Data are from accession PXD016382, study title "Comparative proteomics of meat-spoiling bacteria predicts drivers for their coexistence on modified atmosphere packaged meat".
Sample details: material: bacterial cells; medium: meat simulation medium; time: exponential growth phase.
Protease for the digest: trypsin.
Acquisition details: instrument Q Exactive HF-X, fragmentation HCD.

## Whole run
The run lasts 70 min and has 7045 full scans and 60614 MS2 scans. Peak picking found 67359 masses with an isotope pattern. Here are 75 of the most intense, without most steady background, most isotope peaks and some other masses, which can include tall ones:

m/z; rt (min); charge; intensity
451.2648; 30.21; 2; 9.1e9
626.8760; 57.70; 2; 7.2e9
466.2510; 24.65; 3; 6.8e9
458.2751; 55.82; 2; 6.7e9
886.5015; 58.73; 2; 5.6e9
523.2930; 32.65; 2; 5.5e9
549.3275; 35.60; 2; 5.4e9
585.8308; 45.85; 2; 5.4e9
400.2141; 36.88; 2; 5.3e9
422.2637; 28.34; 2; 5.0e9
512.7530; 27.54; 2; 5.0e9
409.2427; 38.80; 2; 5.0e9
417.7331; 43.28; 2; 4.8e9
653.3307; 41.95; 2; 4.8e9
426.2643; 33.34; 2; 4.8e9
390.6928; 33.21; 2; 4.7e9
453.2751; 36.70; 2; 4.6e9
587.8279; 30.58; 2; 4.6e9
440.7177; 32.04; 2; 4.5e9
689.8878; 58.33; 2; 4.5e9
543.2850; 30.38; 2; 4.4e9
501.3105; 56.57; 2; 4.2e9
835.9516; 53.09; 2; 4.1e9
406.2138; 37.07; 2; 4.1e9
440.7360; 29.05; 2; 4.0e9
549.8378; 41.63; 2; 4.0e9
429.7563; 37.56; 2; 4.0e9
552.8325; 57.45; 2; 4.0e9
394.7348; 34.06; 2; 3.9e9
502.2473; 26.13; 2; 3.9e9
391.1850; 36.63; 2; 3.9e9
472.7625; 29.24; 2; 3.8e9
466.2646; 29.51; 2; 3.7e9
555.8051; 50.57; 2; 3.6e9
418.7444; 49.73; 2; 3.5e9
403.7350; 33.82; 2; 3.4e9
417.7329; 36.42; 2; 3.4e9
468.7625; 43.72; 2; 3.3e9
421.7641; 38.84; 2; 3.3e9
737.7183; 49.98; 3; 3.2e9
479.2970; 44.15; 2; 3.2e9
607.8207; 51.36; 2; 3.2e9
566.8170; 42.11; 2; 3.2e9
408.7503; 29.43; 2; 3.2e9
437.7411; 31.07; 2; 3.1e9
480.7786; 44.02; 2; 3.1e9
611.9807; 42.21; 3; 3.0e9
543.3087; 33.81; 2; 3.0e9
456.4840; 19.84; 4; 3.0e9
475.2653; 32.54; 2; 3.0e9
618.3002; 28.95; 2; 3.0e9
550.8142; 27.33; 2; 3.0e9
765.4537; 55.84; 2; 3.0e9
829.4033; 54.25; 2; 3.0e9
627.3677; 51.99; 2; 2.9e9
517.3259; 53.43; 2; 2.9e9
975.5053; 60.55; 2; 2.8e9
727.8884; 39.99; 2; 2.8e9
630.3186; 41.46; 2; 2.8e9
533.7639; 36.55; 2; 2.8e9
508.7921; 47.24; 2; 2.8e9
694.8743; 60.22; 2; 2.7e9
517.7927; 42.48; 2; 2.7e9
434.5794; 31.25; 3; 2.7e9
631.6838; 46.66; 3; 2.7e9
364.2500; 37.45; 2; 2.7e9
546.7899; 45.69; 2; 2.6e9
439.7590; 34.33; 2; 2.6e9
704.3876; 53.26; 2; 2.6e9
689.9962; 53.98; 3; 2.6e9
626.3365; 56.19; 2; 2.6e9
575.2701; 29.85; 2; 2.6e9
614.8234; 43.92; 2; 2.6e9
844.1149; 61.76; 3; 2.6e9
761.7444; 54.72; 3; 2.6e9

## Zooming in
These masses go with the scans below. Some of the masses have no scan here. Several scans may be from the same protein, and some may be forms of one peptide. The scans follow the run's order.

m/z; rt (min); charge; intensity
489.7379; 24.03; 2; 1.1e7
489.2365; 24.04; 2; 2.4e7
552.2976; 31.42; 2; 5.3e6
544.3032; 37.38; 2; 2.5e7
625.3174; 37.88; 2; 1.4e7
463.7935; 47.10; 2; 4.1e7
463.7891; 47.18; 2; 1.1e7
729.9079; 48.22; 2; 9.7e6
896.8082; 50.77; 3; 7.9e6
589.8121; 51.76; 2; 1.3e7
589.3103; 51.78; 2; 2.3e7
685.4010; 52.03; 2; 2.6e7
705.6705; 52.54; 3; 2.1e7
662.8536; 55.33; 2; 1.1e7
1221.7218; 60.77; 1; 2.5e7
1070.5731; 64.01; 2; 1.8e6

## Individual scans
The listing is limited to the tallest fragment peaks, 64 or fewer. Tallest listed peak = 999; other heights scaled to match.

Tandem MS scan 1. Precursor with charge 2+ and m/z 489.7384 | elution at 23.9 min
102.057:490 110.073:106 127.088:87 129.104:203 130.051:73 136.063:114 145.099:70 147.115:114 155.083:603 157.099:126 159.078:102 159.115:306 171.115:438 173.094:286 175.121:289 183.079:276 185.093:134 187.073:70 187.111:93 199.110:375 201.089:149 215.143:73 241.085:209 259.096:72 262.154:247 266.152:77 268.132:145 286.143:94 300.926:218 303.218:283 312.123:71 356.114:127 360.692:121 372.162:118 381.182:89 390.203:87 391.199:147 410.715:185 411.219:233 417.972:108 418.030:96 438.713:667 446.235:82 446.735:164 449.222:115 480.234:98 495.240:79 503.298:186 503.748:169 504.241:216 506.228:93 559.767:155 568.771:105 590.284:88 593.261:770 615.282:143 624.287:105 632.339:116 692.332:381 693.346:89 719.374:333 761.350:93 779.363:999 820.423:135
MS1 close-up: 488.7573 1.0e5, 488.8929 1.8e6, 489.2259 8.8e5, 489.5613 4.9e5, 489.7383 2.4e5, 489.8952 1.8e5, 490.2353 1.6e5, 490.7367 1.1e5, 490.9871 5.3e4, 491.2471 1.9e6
Putative peptide: TPSVSDESR as its M+1 isotope - confident, 99%
From: DNA-directed DNA polymerase (dnaX, A0A9Q3SW55)
Peak annotations: imm. E 102.06 | a2 171.12 | y1 175.12 | b2 199.11 | y2 262.15 | b3-18 268.13 | b3 286.14 | y7-18^2 381.18 | y3 391.20 | y8^2 438.71 | p-18^2 480.23 | y4 506.23 | y5 593.26 | y6 692.33 | y7-18 761.35 | y7 779.36

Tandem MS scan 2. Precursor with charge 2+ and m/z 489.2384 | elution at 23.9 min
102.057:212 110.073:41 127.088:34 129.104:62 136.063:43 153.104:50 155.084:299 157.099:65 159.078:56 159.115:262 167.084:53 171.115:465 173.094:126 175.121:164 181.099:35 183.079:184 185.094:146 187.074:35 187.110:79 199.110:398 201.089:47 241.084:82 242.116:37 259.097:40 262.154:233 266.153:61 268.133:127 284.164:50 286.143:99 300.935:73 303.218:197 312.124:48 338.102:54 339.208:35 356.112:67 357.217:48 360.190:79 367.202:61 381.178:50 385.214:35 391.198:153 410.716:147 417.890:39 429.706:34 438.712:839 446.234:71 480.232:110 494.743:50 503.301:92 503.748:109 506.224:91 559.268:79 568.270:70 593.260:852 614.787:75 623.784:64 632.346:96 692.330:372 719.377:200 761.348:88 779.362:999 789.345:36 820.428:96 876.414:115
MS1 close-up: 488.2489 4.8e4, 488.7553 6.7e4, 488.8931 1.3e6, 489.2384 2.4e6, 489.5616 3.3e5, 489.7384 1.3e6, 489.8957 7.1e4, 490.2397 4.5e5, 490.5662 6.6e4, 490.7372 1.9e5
Putative peptide: TPSVSDESR - confident, 99%
From: DNA-directed DNA polymerase (dnaX, A0A9Q3SW55)
Peak annotations: imm. E 102.06 | int. PS-28 157.10 | int. SV-28 159.12 | int. PS-18 167.08 | a2 171.12 | y1 175.12 | b2-18 181.10 | int. PS 185.09 | int. SV 187.11 | b2 199.11 | y2 262.15 | int. PSV-18 266.15 | b3-18 268.13 | int. PSV 284.16 | b3 286.14 | a4 357.22 | b4-18 367.20 | y7-18^2 381.18 | b4 385.21 | y3 391.20 | y8-18^2 429.71 | y8^2 438.71 | p-18^2 480.23 | y4 506.22 | y5 593.26 | y6 692.33 | y7-18 761.35 | y7 779.36 | y8 876.41
Probable co-eluting peptide: EAEEDATSEAEKR (3+), giving b2 201.09 | y2 303.22 | y4 503.30 | y5 632.35 | y6 719.38 | y7 820.43

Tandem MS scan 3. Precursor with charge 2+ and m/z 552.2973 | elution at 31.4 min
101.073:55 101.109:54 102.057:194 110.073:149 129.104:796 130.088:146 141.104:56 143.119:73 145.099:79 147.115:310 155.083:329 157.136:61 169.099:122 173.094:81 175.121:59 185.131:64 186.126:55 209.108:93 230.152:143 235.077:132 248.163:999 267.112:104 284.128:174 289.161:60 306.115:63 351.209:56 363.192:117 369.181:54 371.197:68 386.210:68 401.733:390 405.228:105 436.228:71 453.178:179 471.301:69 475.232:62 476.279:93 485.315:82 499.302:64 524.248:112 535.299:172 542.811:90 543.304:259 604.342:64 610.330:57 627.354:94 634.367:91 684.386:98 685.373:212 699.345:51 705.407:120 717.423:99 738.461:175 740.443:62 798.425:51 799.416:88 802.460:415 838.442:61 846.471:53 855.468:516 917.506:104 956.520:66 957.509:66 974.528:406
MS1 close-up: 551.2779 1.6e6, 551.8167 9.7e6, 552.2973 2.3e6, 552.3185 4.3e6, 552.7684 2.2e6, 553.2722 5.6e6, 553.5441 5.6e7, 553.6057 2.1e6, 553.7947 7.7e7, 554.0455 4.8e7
Putative peptide: ATEPAVVM(+15.99)AAK - confident, 99%
From: DNA-directed DNA polymerase (dnaX, A0A9Q3SW55)
Peak annotations: imm. K 101.11 | imm. E 102.06 | y1-18 129.10 | y1-17 130.09 | a2 145.10 | y1 147.12 | b2-18 155.08 | b2 173.09 | b3-18 284.13 | y8^2 401.73 | y4 436.23 | y5-64 471.30 | y5 535.30 | y6 634.37 | y7 705.41 | y8-64 738.46 | y8 802.46
Probable co-eluting peptide: KGAELQIDTK (2+), giving b2 186.13 | y2 248.16 | y3 363.19 | b4 386.21 | y4 476.28 | y5 604.34 | b6 627.35 | y6 717.42 | b7 740.44 | y7 846.47 | b8 855.47 | y8 917.51 | b9 956.52 | y9 974.53

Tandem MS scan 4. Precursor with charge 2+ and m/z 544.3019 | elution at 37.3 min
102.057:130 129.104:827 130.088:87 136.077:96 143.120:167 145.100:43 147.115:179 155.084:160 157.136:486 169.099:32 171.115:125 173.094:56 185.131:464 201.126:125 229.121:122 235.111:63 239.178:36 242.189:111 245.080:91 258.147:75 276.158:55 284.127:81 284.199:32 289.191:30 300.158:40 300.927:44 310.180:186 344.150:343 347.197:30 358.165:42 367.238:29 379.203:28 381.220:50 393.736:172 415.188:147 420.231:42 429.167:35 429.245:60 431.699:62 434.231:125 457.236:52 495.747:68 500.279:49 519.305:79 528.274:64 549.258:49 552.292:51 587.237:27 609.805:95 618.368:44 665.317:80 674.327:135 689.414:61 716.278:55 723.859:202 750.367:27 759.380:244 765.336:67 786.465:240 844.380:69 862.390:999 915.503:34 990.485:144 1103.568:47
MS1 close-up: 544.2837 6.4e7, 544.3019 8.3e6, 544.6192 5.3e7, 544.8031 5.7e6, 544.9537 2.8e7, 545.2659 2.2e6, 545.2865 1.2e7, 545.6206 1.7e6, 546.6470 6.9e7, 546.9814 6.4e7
Against scan 3, this peptide measures about 15.99 Da lighter. Shared peaks include scan 3's b2 and y1. Moved by the same mass: that scan's y4 to 420.23, y5 to 519.31, y6 to 618.37, y7 to 689.41, y8 to 786.47.
Putative peptide: ATEPAVVMAAK - confident, 99%
From: DNA-directed DNA polymerase (dnaX, A0A9Q3SW55)
Peak annotations: imm. E 102.06 | y1-18 129.10 | y1-17 130.09 | a2 145.10 | y1 147.12 | b2-18 155.08 | b2 173.09 | y2-17 201.13 | b3-18 284.13 | y3 289.19 | y8^2 393.74 | y4 420.23 | y5 519.31 | y6 618.37 | y7 689.41 | y8 786.47 | y9 915.50
Probable co-eluting peptide: IAVEDLKPSEDSAEK (3+), giving b2 185.13 | y2 276.16 | b3 284.20 | y3 347.20 | y4 434.23 | b5 528.27 | y5 549.26 | y7 765.34 | y8 862.39 | y9 990.49 | y10 1103.57

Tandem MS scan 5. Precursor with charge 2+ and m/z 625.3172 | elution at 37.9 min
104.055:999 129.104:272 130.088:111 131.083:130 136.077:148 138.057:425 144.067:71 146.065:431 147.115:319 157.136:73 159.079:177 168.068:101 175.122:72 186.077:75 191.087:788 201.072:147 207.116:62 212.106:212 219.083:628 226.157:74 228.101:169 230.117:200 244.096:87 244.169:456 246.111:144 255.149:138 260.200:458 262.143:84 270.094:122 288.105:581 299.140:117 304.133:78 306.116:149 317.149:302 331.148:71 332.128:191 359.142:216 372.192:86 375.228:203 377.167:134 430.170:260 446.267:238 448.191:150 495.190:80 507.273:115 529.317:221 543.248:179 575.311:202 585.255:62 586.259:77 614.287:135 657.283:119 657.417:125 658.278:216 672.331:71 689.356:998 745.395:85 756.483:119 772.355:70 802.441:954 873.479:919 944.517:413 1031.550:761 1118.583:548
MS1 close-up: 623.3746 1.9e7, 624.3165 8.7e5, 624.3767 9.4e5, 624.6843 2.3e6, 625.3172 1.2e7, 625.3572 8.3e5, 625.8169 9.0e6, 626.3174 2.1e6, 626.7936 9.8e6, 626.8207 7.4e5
Putative peptide: MSSAAINEADLK - confident, 99%
From: DNA-directed DNA polymerase (dnaX, A0A9Q3SW55)
Peak annotations: imm. M 104.06 | y1-18 129.10 | y1-17 130.09 | int. SA-28 131.08 | y1 147.12 | int. SA 159.08 | a2 191.09 | b2-18 201.07 | int. SAA-18 212.11 | b2 219.08 | int. SSA-18 228.10 | int. SAA 230.12 | int. NE 244.10 | int. SSA 246.11 | y2 260.20 | b3-18 288.11 | b3 306.12 | int. SSAA 317.15 | b4-18 359.14 | y3 375.23 | y4 446.27 | b5 448.19 | y10-18^2 507.27 | y5 575.31 | y6-17 672.33 | y6 689.36 | y7 802.44 | y8 873.48 | y9 944.52 | y10 1031.55 | y11 1118.58

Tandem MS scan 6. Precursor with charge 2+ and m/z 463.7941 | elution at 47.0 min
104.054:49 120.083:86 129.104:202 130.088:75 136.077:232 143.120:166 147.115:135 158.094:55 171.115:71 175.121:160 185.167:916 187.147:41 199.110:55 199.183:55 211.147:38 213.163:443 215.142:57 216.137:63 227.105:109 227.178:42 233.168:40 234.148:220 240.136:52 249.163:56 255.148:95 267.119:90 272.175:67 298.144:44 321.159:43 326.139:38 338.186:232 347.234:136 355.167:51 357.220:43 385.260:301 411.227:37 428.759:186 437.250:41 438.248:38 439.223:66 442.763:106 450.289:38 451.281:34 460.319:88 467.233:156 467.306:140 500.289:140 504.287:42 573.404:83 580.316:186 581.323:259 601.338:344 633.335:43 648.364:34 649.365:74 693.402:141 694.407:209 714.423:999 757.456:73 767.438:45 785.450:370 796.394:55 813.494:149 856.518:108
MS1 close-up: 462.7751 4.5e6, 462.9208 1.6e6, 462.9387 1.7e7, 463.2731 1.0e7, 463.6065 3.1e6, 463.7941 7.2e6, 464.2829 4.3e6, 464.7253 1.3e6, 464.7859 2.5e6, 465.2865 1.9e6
Putative peptide: IVLTDLPR - confident, 99%
From: DNA-directed DNA polymerase (dnaX, A0A9Q3SW55)
Peak annotations: y1-17 158.09 | y1 175.12 | a2 185.17 | int. LT-28 187.15 | int. LP 211.15 | b2 213.16 | int. LT 215.14 | y2-17 255.15 | y2 272.18 | y3 385.26 | y4 500.29 | y5 601.34 | y6 714.42 | y7 813.49
Probable co-eluting peptide: KQPLPEILEYR (3+), giving y2 338.19 | y3 467.23 | b4 467.31 | y4 580.32 | b6 693.40

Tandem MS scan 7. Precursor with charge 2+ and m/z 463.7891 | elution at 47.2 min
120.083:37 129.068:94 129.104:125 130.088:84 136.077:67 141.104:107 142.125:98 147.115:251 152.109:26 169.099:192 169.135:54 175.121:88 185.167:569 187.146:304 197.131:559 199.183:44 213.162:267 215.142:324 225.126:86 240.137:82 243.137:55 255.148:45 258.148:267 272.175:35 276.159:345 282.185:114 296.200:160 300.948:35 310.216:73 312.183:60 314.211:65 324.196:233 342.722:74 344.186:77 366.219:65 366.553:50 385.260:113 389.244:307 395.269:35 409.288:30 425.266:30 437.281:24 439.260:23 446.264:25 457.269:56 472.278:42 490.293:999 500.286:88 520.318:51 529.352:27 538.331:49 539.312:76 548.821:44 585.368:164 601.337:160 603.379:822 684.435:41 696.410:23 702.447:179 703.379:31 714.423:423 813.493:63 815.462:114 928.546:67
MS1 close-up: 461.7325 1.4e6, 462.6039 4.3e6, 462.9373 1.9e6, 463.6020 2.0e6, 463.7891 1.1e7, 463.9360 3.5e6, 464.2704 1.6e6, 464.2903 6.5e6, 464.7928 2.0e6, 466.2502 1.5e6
Same precursor as scan 6 and at about the same time. Shared peaks include that scan's b2, y1, y2, y3, y4, y5, y6 and y7.
Putative peptide: IVLTDLPR - probable, 90%
From: DNA-directed DNA polymerase (dnaX, A0A9Q3SW55)
Peak annotations: y1 175.12 | a2 185.17 | b2 213.16 | y2-17 255.15 | y2 272.18 | int. VLT-18 296.20 | int. VLT 314.21 | y3 385.26 | b4-18 409.29 | y4 500.29 | y5 601.34 | y6-18 696.41 | y6 714.42 | y7 813.49

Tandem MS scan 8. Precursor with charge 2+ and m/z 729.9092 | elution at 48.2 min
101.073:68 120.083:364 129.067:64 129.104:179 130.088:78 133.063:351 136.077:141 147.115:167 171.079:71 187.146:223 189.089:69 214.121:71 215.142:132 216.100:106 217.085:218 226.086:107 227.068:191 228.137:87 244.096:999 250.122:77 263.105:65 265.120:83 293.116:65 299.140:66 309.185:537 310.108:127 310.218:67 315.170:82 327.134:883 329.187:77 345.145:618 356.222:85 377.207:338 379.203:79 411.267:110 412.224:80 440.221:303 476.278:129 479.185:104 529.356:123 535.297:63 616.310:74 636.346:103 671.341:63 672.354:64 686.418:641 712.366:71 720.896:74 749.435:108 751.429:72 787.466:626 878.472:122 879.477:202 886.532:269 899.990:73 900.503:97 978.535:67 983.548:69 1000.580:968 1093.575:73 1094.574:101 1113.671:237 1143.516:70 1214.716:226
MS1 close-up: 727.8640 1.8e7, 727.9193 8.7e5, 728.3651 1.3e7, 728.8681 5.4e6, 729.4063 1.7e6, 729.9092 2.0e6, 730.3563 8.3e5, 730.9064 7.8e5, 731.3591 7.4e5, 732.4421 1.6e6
Putative peptide: DQTINVTPLVTEK as its M+1 isotope - confident, 99%
From: DNA-directed DNA polymerase (dnaX, A0A9Q3SW55)
Peak annotations: imm. Q 101.07 | y1-18 129.10 | y1-17 130.09 | y1 147.12 | int. TI-28 187.15 | int. NV 214.12 | int. TI 215.14 | a2 216.10 | b2-18 226.09 | b2-17 227.07 | int. IN 228.14 | b2 244.10 | int. PLV 310.22 | int. NVT 315.17 | b3-18 327.13 | int. TIN 329.19 | b3 345.15 | y3 377.21 | int. VTPL 411.27 | int. NVTP 412.22 | b4-18 440.22 | y4 476.28 | b6 671.34 | y6 686.42 | p-17^2 720.90 | y7 787.47 | y8 886.53 | y9-17 983.55 | y9 1000.58 | y10 1113.67 | y11 1214.72

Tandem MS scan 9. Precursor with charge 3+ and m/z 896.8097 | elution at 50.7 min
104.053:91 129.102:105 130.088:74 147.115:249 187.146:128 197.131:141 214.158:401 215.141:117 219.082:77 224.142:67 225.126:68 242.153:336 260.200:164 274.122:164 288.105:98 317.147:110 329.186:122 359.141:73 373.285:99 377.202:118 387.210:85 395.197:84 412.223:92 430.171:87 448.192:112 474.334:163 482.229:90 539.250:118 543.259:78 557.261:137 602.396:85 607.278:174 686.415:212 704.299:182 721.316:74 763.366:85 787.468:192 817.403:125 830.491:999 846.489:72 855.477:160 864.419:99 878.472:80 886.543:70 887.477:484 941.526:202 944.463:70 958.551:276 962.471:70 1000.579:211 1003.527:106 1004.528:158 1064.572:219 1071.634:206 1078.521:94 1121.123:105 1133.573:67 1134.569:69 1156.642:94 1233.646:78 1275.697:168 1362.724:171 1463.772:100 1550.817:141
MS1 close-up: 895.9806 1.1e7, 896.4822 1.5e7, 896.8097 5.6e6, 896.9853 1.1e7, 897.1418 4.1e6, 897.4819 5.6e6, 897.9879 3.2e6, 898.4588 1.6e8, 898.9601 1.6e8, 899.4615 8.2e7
Relative to scan 5, the neutral mass is about 1438.79 Da heavier. Shared peaks include scan 5's b2, b5 and y1.
Putative peptide: MSSAAINEADLKDQTINVTPLVTEK - probable, 90%
From: DNA-directed DNA polymerase (dnaX, A0A9Q3SW55)
Peak annotations: imm. M 104.05 | y1-18 129.10 | y1-17 130.09 | y1 147.12 | b2 219.08 | b3-18 288.11 | int. SSAA 317.15 | int. TIN 329.19 | b4-18 359.14 | y3 377.20 | int. NVTP 412.22 | b5 448.19 | b6-18 543.26 | y6 686.42 | y7 787.47 | y8 886.54 | y9 1000.58 | y19^2 1064.57 | y20^2 1121.12 | y21^2 1156.64
Probable co-eluting peptide: SWLAEQDVTGVGPM(+15.99)MR (2+), giving b2 274.12 | b3 387.21 | y5 607.28 | y7 763.37 | y8 864.42 | y10 1078.52

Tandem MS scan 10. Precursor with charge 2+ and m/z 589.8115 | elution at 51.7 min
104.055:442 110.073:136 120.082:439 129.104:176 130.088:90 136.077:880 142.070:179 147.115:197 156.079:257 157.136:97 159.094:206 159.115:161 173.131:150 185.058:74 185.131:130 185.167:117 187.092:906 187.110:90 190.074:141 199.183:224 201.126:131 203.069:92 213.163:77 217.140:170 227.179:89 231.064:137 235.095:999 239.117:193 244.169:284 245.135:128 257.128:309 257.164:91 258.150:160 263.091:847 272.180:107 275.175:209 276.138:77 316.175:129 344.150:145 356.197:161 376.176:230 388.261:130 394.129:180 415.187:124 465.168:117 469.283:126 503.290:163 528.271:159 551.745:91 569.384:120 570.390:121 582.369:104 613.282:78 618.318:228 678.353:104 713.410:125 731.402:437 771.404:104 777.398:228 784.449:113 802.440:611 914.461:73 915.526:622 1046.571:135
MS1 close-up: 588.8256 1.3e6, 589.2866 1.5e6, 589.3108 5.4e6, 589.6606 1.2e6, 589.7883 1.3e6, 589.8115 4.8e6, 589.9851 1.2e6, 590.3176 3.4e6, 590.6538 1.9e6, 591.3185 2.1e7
Putative peptide: MMLALDDIQK as its M+1 isotope - confident, 99%
From: DNA-directed DNA polymerase (dnaX, A0A9Q3SW55)
Peak annotations: imm. M 104.06 | y1-18 129.10 | y1-17 130.09 | y1 147.12 | a2 235.10 | y2-18 257.16 | y2-17 258.15 | b2 263.09 | y2 275.18 | int. MLA 316.18 | int. LDD 344.15 | b3 376.18 | y3 388.26 | int. ALDD 415.19 | y4 503.29 | y5 618.32 | y6 731.40 | y7 802.44 | y8 915.53 | y9 1046.57

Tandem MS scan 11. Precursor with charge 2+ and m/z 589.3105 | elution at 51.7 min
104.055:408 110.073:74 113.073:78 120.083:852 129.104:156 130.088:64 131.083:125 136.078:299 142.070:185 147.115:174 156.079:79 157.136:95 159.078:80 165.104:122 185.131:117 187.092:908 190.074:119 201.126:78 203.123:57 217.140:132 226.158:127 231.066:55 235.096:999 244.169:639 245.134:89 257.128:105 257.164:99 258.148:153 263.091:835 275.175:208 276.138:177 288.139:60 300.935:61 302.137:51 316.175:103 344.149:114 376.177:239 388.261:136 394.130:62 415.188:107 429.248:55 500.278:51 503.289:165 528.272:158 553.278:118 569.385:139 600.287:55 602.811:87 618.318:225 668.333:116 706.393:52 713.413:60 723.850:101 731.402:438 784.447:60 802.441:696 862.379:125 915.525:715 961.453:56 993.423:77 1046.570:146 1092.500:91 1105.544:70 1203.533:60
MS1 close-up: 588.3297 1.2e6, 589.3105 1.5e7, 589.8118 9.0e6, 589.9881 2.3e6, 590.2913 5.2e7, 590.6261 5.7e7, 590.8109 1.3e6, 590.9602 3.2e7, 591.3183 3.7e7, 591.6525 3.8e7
Putative peptide: MMLALDDIQK - confident, 99%
From: DNA-directed DNA polymerase (dnaX, A0A9Q3SW55)
Peak annotations: imm. M 104.06 | y1-18 129.10 | y1-17 130.09 | y1 147.12 | int. LA-28 157.14 | int. LA 185.13 | int. ML-28 217.14 | int. DD 231.07 | a2 235.10 | int. ML 245.13 | y2-18 257.16 | y2-17 258.15 | b2 263.09 | y2 275.18 | int. MLA 316.18 | int. LDD 344.15 | b3 376.18 | y3 388.26 | int. ALDD 415.19 | y4 503.29 | y5 618.32 | y6 731.40 | y7 802.44 | y8 915.53 | y9 1046.57

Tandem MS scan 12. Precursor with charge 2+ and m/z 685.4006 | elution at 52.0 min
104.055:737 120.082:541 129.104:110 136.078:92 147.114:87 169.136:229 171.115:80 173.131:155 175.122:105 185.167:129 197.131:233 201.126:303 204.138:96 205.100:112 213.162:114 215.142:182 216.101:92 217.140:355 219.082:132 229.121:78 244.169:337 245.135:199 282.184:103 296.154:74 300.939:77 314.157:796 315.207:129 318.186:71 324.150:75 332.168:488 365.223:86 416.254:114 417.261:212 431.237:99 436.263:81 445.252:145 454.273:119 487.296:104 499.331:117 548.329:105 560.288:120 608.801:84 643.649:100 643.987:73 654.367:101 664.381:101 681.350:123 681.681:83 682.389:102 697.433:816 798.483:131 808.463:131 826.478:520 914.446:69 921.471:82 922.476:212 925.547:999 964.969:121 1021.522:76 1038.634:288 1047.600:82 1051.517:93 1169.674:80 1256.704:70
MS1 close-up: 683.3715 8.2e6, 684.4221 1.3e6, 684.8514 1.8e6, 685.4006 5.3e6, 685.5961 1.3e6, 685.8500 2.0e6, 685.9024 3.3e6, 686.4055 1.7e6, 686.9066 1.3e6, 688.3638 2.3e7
Putative peptide: LSMIVEPIATAPK - confident, 99%
From: DNA-directed DNA polymerase (dnaX, A0A9Q3SW55)
Peak annotations: imm. M 104.06 | y1-18 129.10 | y1 147.11 | a2 173.13 | int. IV-28 185.17 | b2 201.13 | int. IV 213.16 | int. MI-28 217.14 | int. SM 219.08 | int. VE 229.12 | y2 244.17 | int. MI 245.14 | int. PIA 282.18 | b3-18 314.16 | y3 315.21 | b3 332.17 | y4 416.25 | a4 417.26 | int. SMIV 431.24 | b4 445.25 | y9-18^2 454.27 | y5 487.30 | y7 697.43 | y8-18 808.46 | y8 826.48 | y9 925.55 | y10 1038.63 | y11 1169.67 | y12 1256.70

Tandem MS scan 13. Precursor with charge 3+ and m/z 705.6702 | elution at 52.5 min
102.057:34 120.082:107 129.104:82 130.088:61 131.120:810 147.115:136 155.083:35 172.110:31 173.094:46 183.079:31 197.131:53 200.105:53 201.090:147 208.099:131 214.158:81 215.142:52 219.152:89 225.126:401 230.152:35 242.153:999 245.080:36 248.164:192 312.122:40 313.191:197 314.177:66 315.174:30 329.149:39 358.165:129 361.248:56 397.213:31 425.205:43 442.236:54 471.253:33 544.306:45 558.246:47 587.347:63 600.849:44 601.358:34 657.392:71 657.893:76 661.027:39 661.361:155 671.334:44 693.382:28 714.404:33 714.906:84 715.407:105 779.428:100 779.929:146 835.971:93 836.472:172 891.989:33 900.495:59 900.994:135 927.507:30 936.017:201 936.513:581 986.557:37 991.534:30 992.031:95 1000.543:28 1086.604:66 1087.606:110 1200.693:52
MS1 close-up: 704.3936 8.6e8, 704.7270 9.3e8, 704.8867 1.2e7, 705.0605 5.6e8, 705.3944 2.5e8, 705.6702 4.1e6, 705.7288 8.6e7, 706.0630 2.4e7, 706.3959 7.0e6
Putative peptide: not identified

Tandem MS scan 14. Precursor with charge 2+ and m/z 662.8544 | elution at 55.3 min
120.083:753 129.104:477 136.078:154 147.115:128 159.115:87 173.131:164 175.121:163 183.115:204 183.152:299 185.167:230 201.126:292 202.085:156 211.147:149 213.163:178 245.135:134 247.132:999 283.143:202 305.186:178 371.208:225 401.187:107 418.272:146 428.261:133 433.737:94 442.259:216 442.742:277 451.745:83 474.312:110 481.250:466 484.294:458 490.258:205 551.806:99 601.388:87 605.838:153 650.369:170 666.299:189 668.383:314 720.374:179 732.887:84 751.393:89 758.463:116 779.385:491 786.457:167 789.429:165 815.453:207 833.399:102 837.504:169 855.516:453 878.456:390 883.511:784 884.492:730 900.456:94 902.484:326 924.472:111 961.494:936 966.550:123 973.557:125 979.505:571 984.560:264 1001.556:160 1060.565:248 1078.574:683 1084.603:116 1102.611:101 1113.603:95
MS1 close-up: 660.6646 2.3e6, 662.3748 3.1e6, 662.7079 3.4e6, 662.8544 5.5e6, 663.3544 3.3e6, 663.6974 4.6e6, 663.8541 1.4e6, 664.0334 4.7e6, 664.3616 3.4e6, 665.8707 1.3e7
Putative peptide: KMFGSDIVTVID - probable, 90%
From: DNA-directed DNA polymerase (dnaX, A0A9Q3SW55)
Peak annotations: imm. F 120.08 | y2 247.13 | b9-18^2 481.25 | b9^2 490.26 | b6 666.30 | a7 751.39 | b7 779.39 | b8 878.46 | b9-18 961.49 | b9 979.51 | b10-18 1060.57 | b10 1078.57

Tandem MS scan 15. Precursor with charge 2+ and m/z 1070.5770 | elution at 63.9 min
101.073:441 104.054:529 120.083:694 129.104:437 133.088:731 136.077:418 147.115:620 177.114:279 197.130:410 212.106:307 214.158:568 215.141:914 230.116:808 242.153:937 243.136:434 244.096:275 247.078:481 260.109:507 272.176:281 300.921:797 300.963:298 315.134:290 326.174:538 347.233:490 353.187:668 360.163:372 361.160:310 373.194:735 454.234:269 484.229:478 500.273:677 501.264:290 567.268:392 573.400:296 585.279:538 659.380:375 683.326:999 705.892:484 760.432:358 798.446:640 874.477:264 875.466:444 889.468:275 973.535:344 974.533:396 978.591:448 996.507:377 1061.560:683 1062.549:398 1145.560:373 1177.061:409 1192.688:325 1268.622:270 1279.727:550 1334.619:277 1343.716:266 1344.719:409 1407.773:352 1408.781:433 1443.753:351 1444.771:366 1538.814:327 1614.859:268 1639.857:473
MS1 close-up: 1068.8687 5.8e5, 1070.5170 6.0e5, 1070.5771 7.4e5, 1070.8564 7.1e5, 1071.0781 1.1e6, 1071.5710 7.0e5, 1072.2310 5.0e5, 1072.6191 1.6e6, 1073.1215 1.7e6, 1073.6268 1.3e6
Putative peptide: QLMQTMQSDVYLELLTVK - probable, 90%
From: DNA-directed DNA polymerase (dnaX, A0A9Q3SW55)
Peak annotations: a1 101.07 | imm. M 104.05 | y1-18 129.10 | imm. Y 136.08 | y1 147.12 | a2 214.16 | b2 242.15 | y3 347.23 | b3 373.19 | b4-17 484.23 | y5 573.40 | b5-17 585.28 | y15-18^2 875.47 | y8 978.59 | p-18^2 1061.56 | y10 1192.69 | y11 1279.73 | y12 1407.77 | y12 isotope 1408.78 | y13 1538.81 | y14 1639.86

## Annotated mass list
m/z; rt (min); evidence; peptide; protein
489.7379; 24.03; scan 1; TPSVSDESR as its M+1 isotope; dnaX
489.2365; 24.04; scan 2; TPSVSDESR; dnaX
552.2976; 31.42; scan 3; ATEPAVVM(+15.99)AAK; dnaX
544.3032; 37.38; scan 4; ATEPAVVMAAK; dnaX
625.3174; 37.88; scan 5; MSSAAINEADLK; dnaX
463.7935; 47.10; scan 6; IVLTDLPR; dnaX
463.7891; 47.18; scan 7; IVLTDLPR; dnaX
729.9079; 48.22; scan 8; DQTINVTPLVTEK as its M+1 isotope; dnaX
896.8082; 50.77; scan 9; MSSAAINEADLKDQTINVTPLVTEK; dnaX
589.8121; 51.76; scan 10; MMLALDDIQK as its M+1 isotope; dnaX
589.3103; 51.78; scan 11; MMLALDDIQK; dnaX
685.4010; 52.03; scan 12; LSMIVEPIATAPK; dnaX
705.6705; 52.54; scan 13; unassigned; -
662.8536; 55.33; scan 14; KMFGSDIVTVID; dnaX
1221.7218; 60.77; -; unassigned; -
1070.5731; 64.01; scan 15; QLMQTMQSDVYLELLTVK; dnaX

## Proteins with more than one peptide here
- Scans 1, 2, 3, 4, 5, 6, 7, 8, 9, 10, 11, 12, 14 and 15: 10 peptides of DNA-directed DNA polymerase (dnaX, A0A9Q3SW55). These scans cover residues 313-353, 372-405, 555-562 and 581-603 of its 603 residues.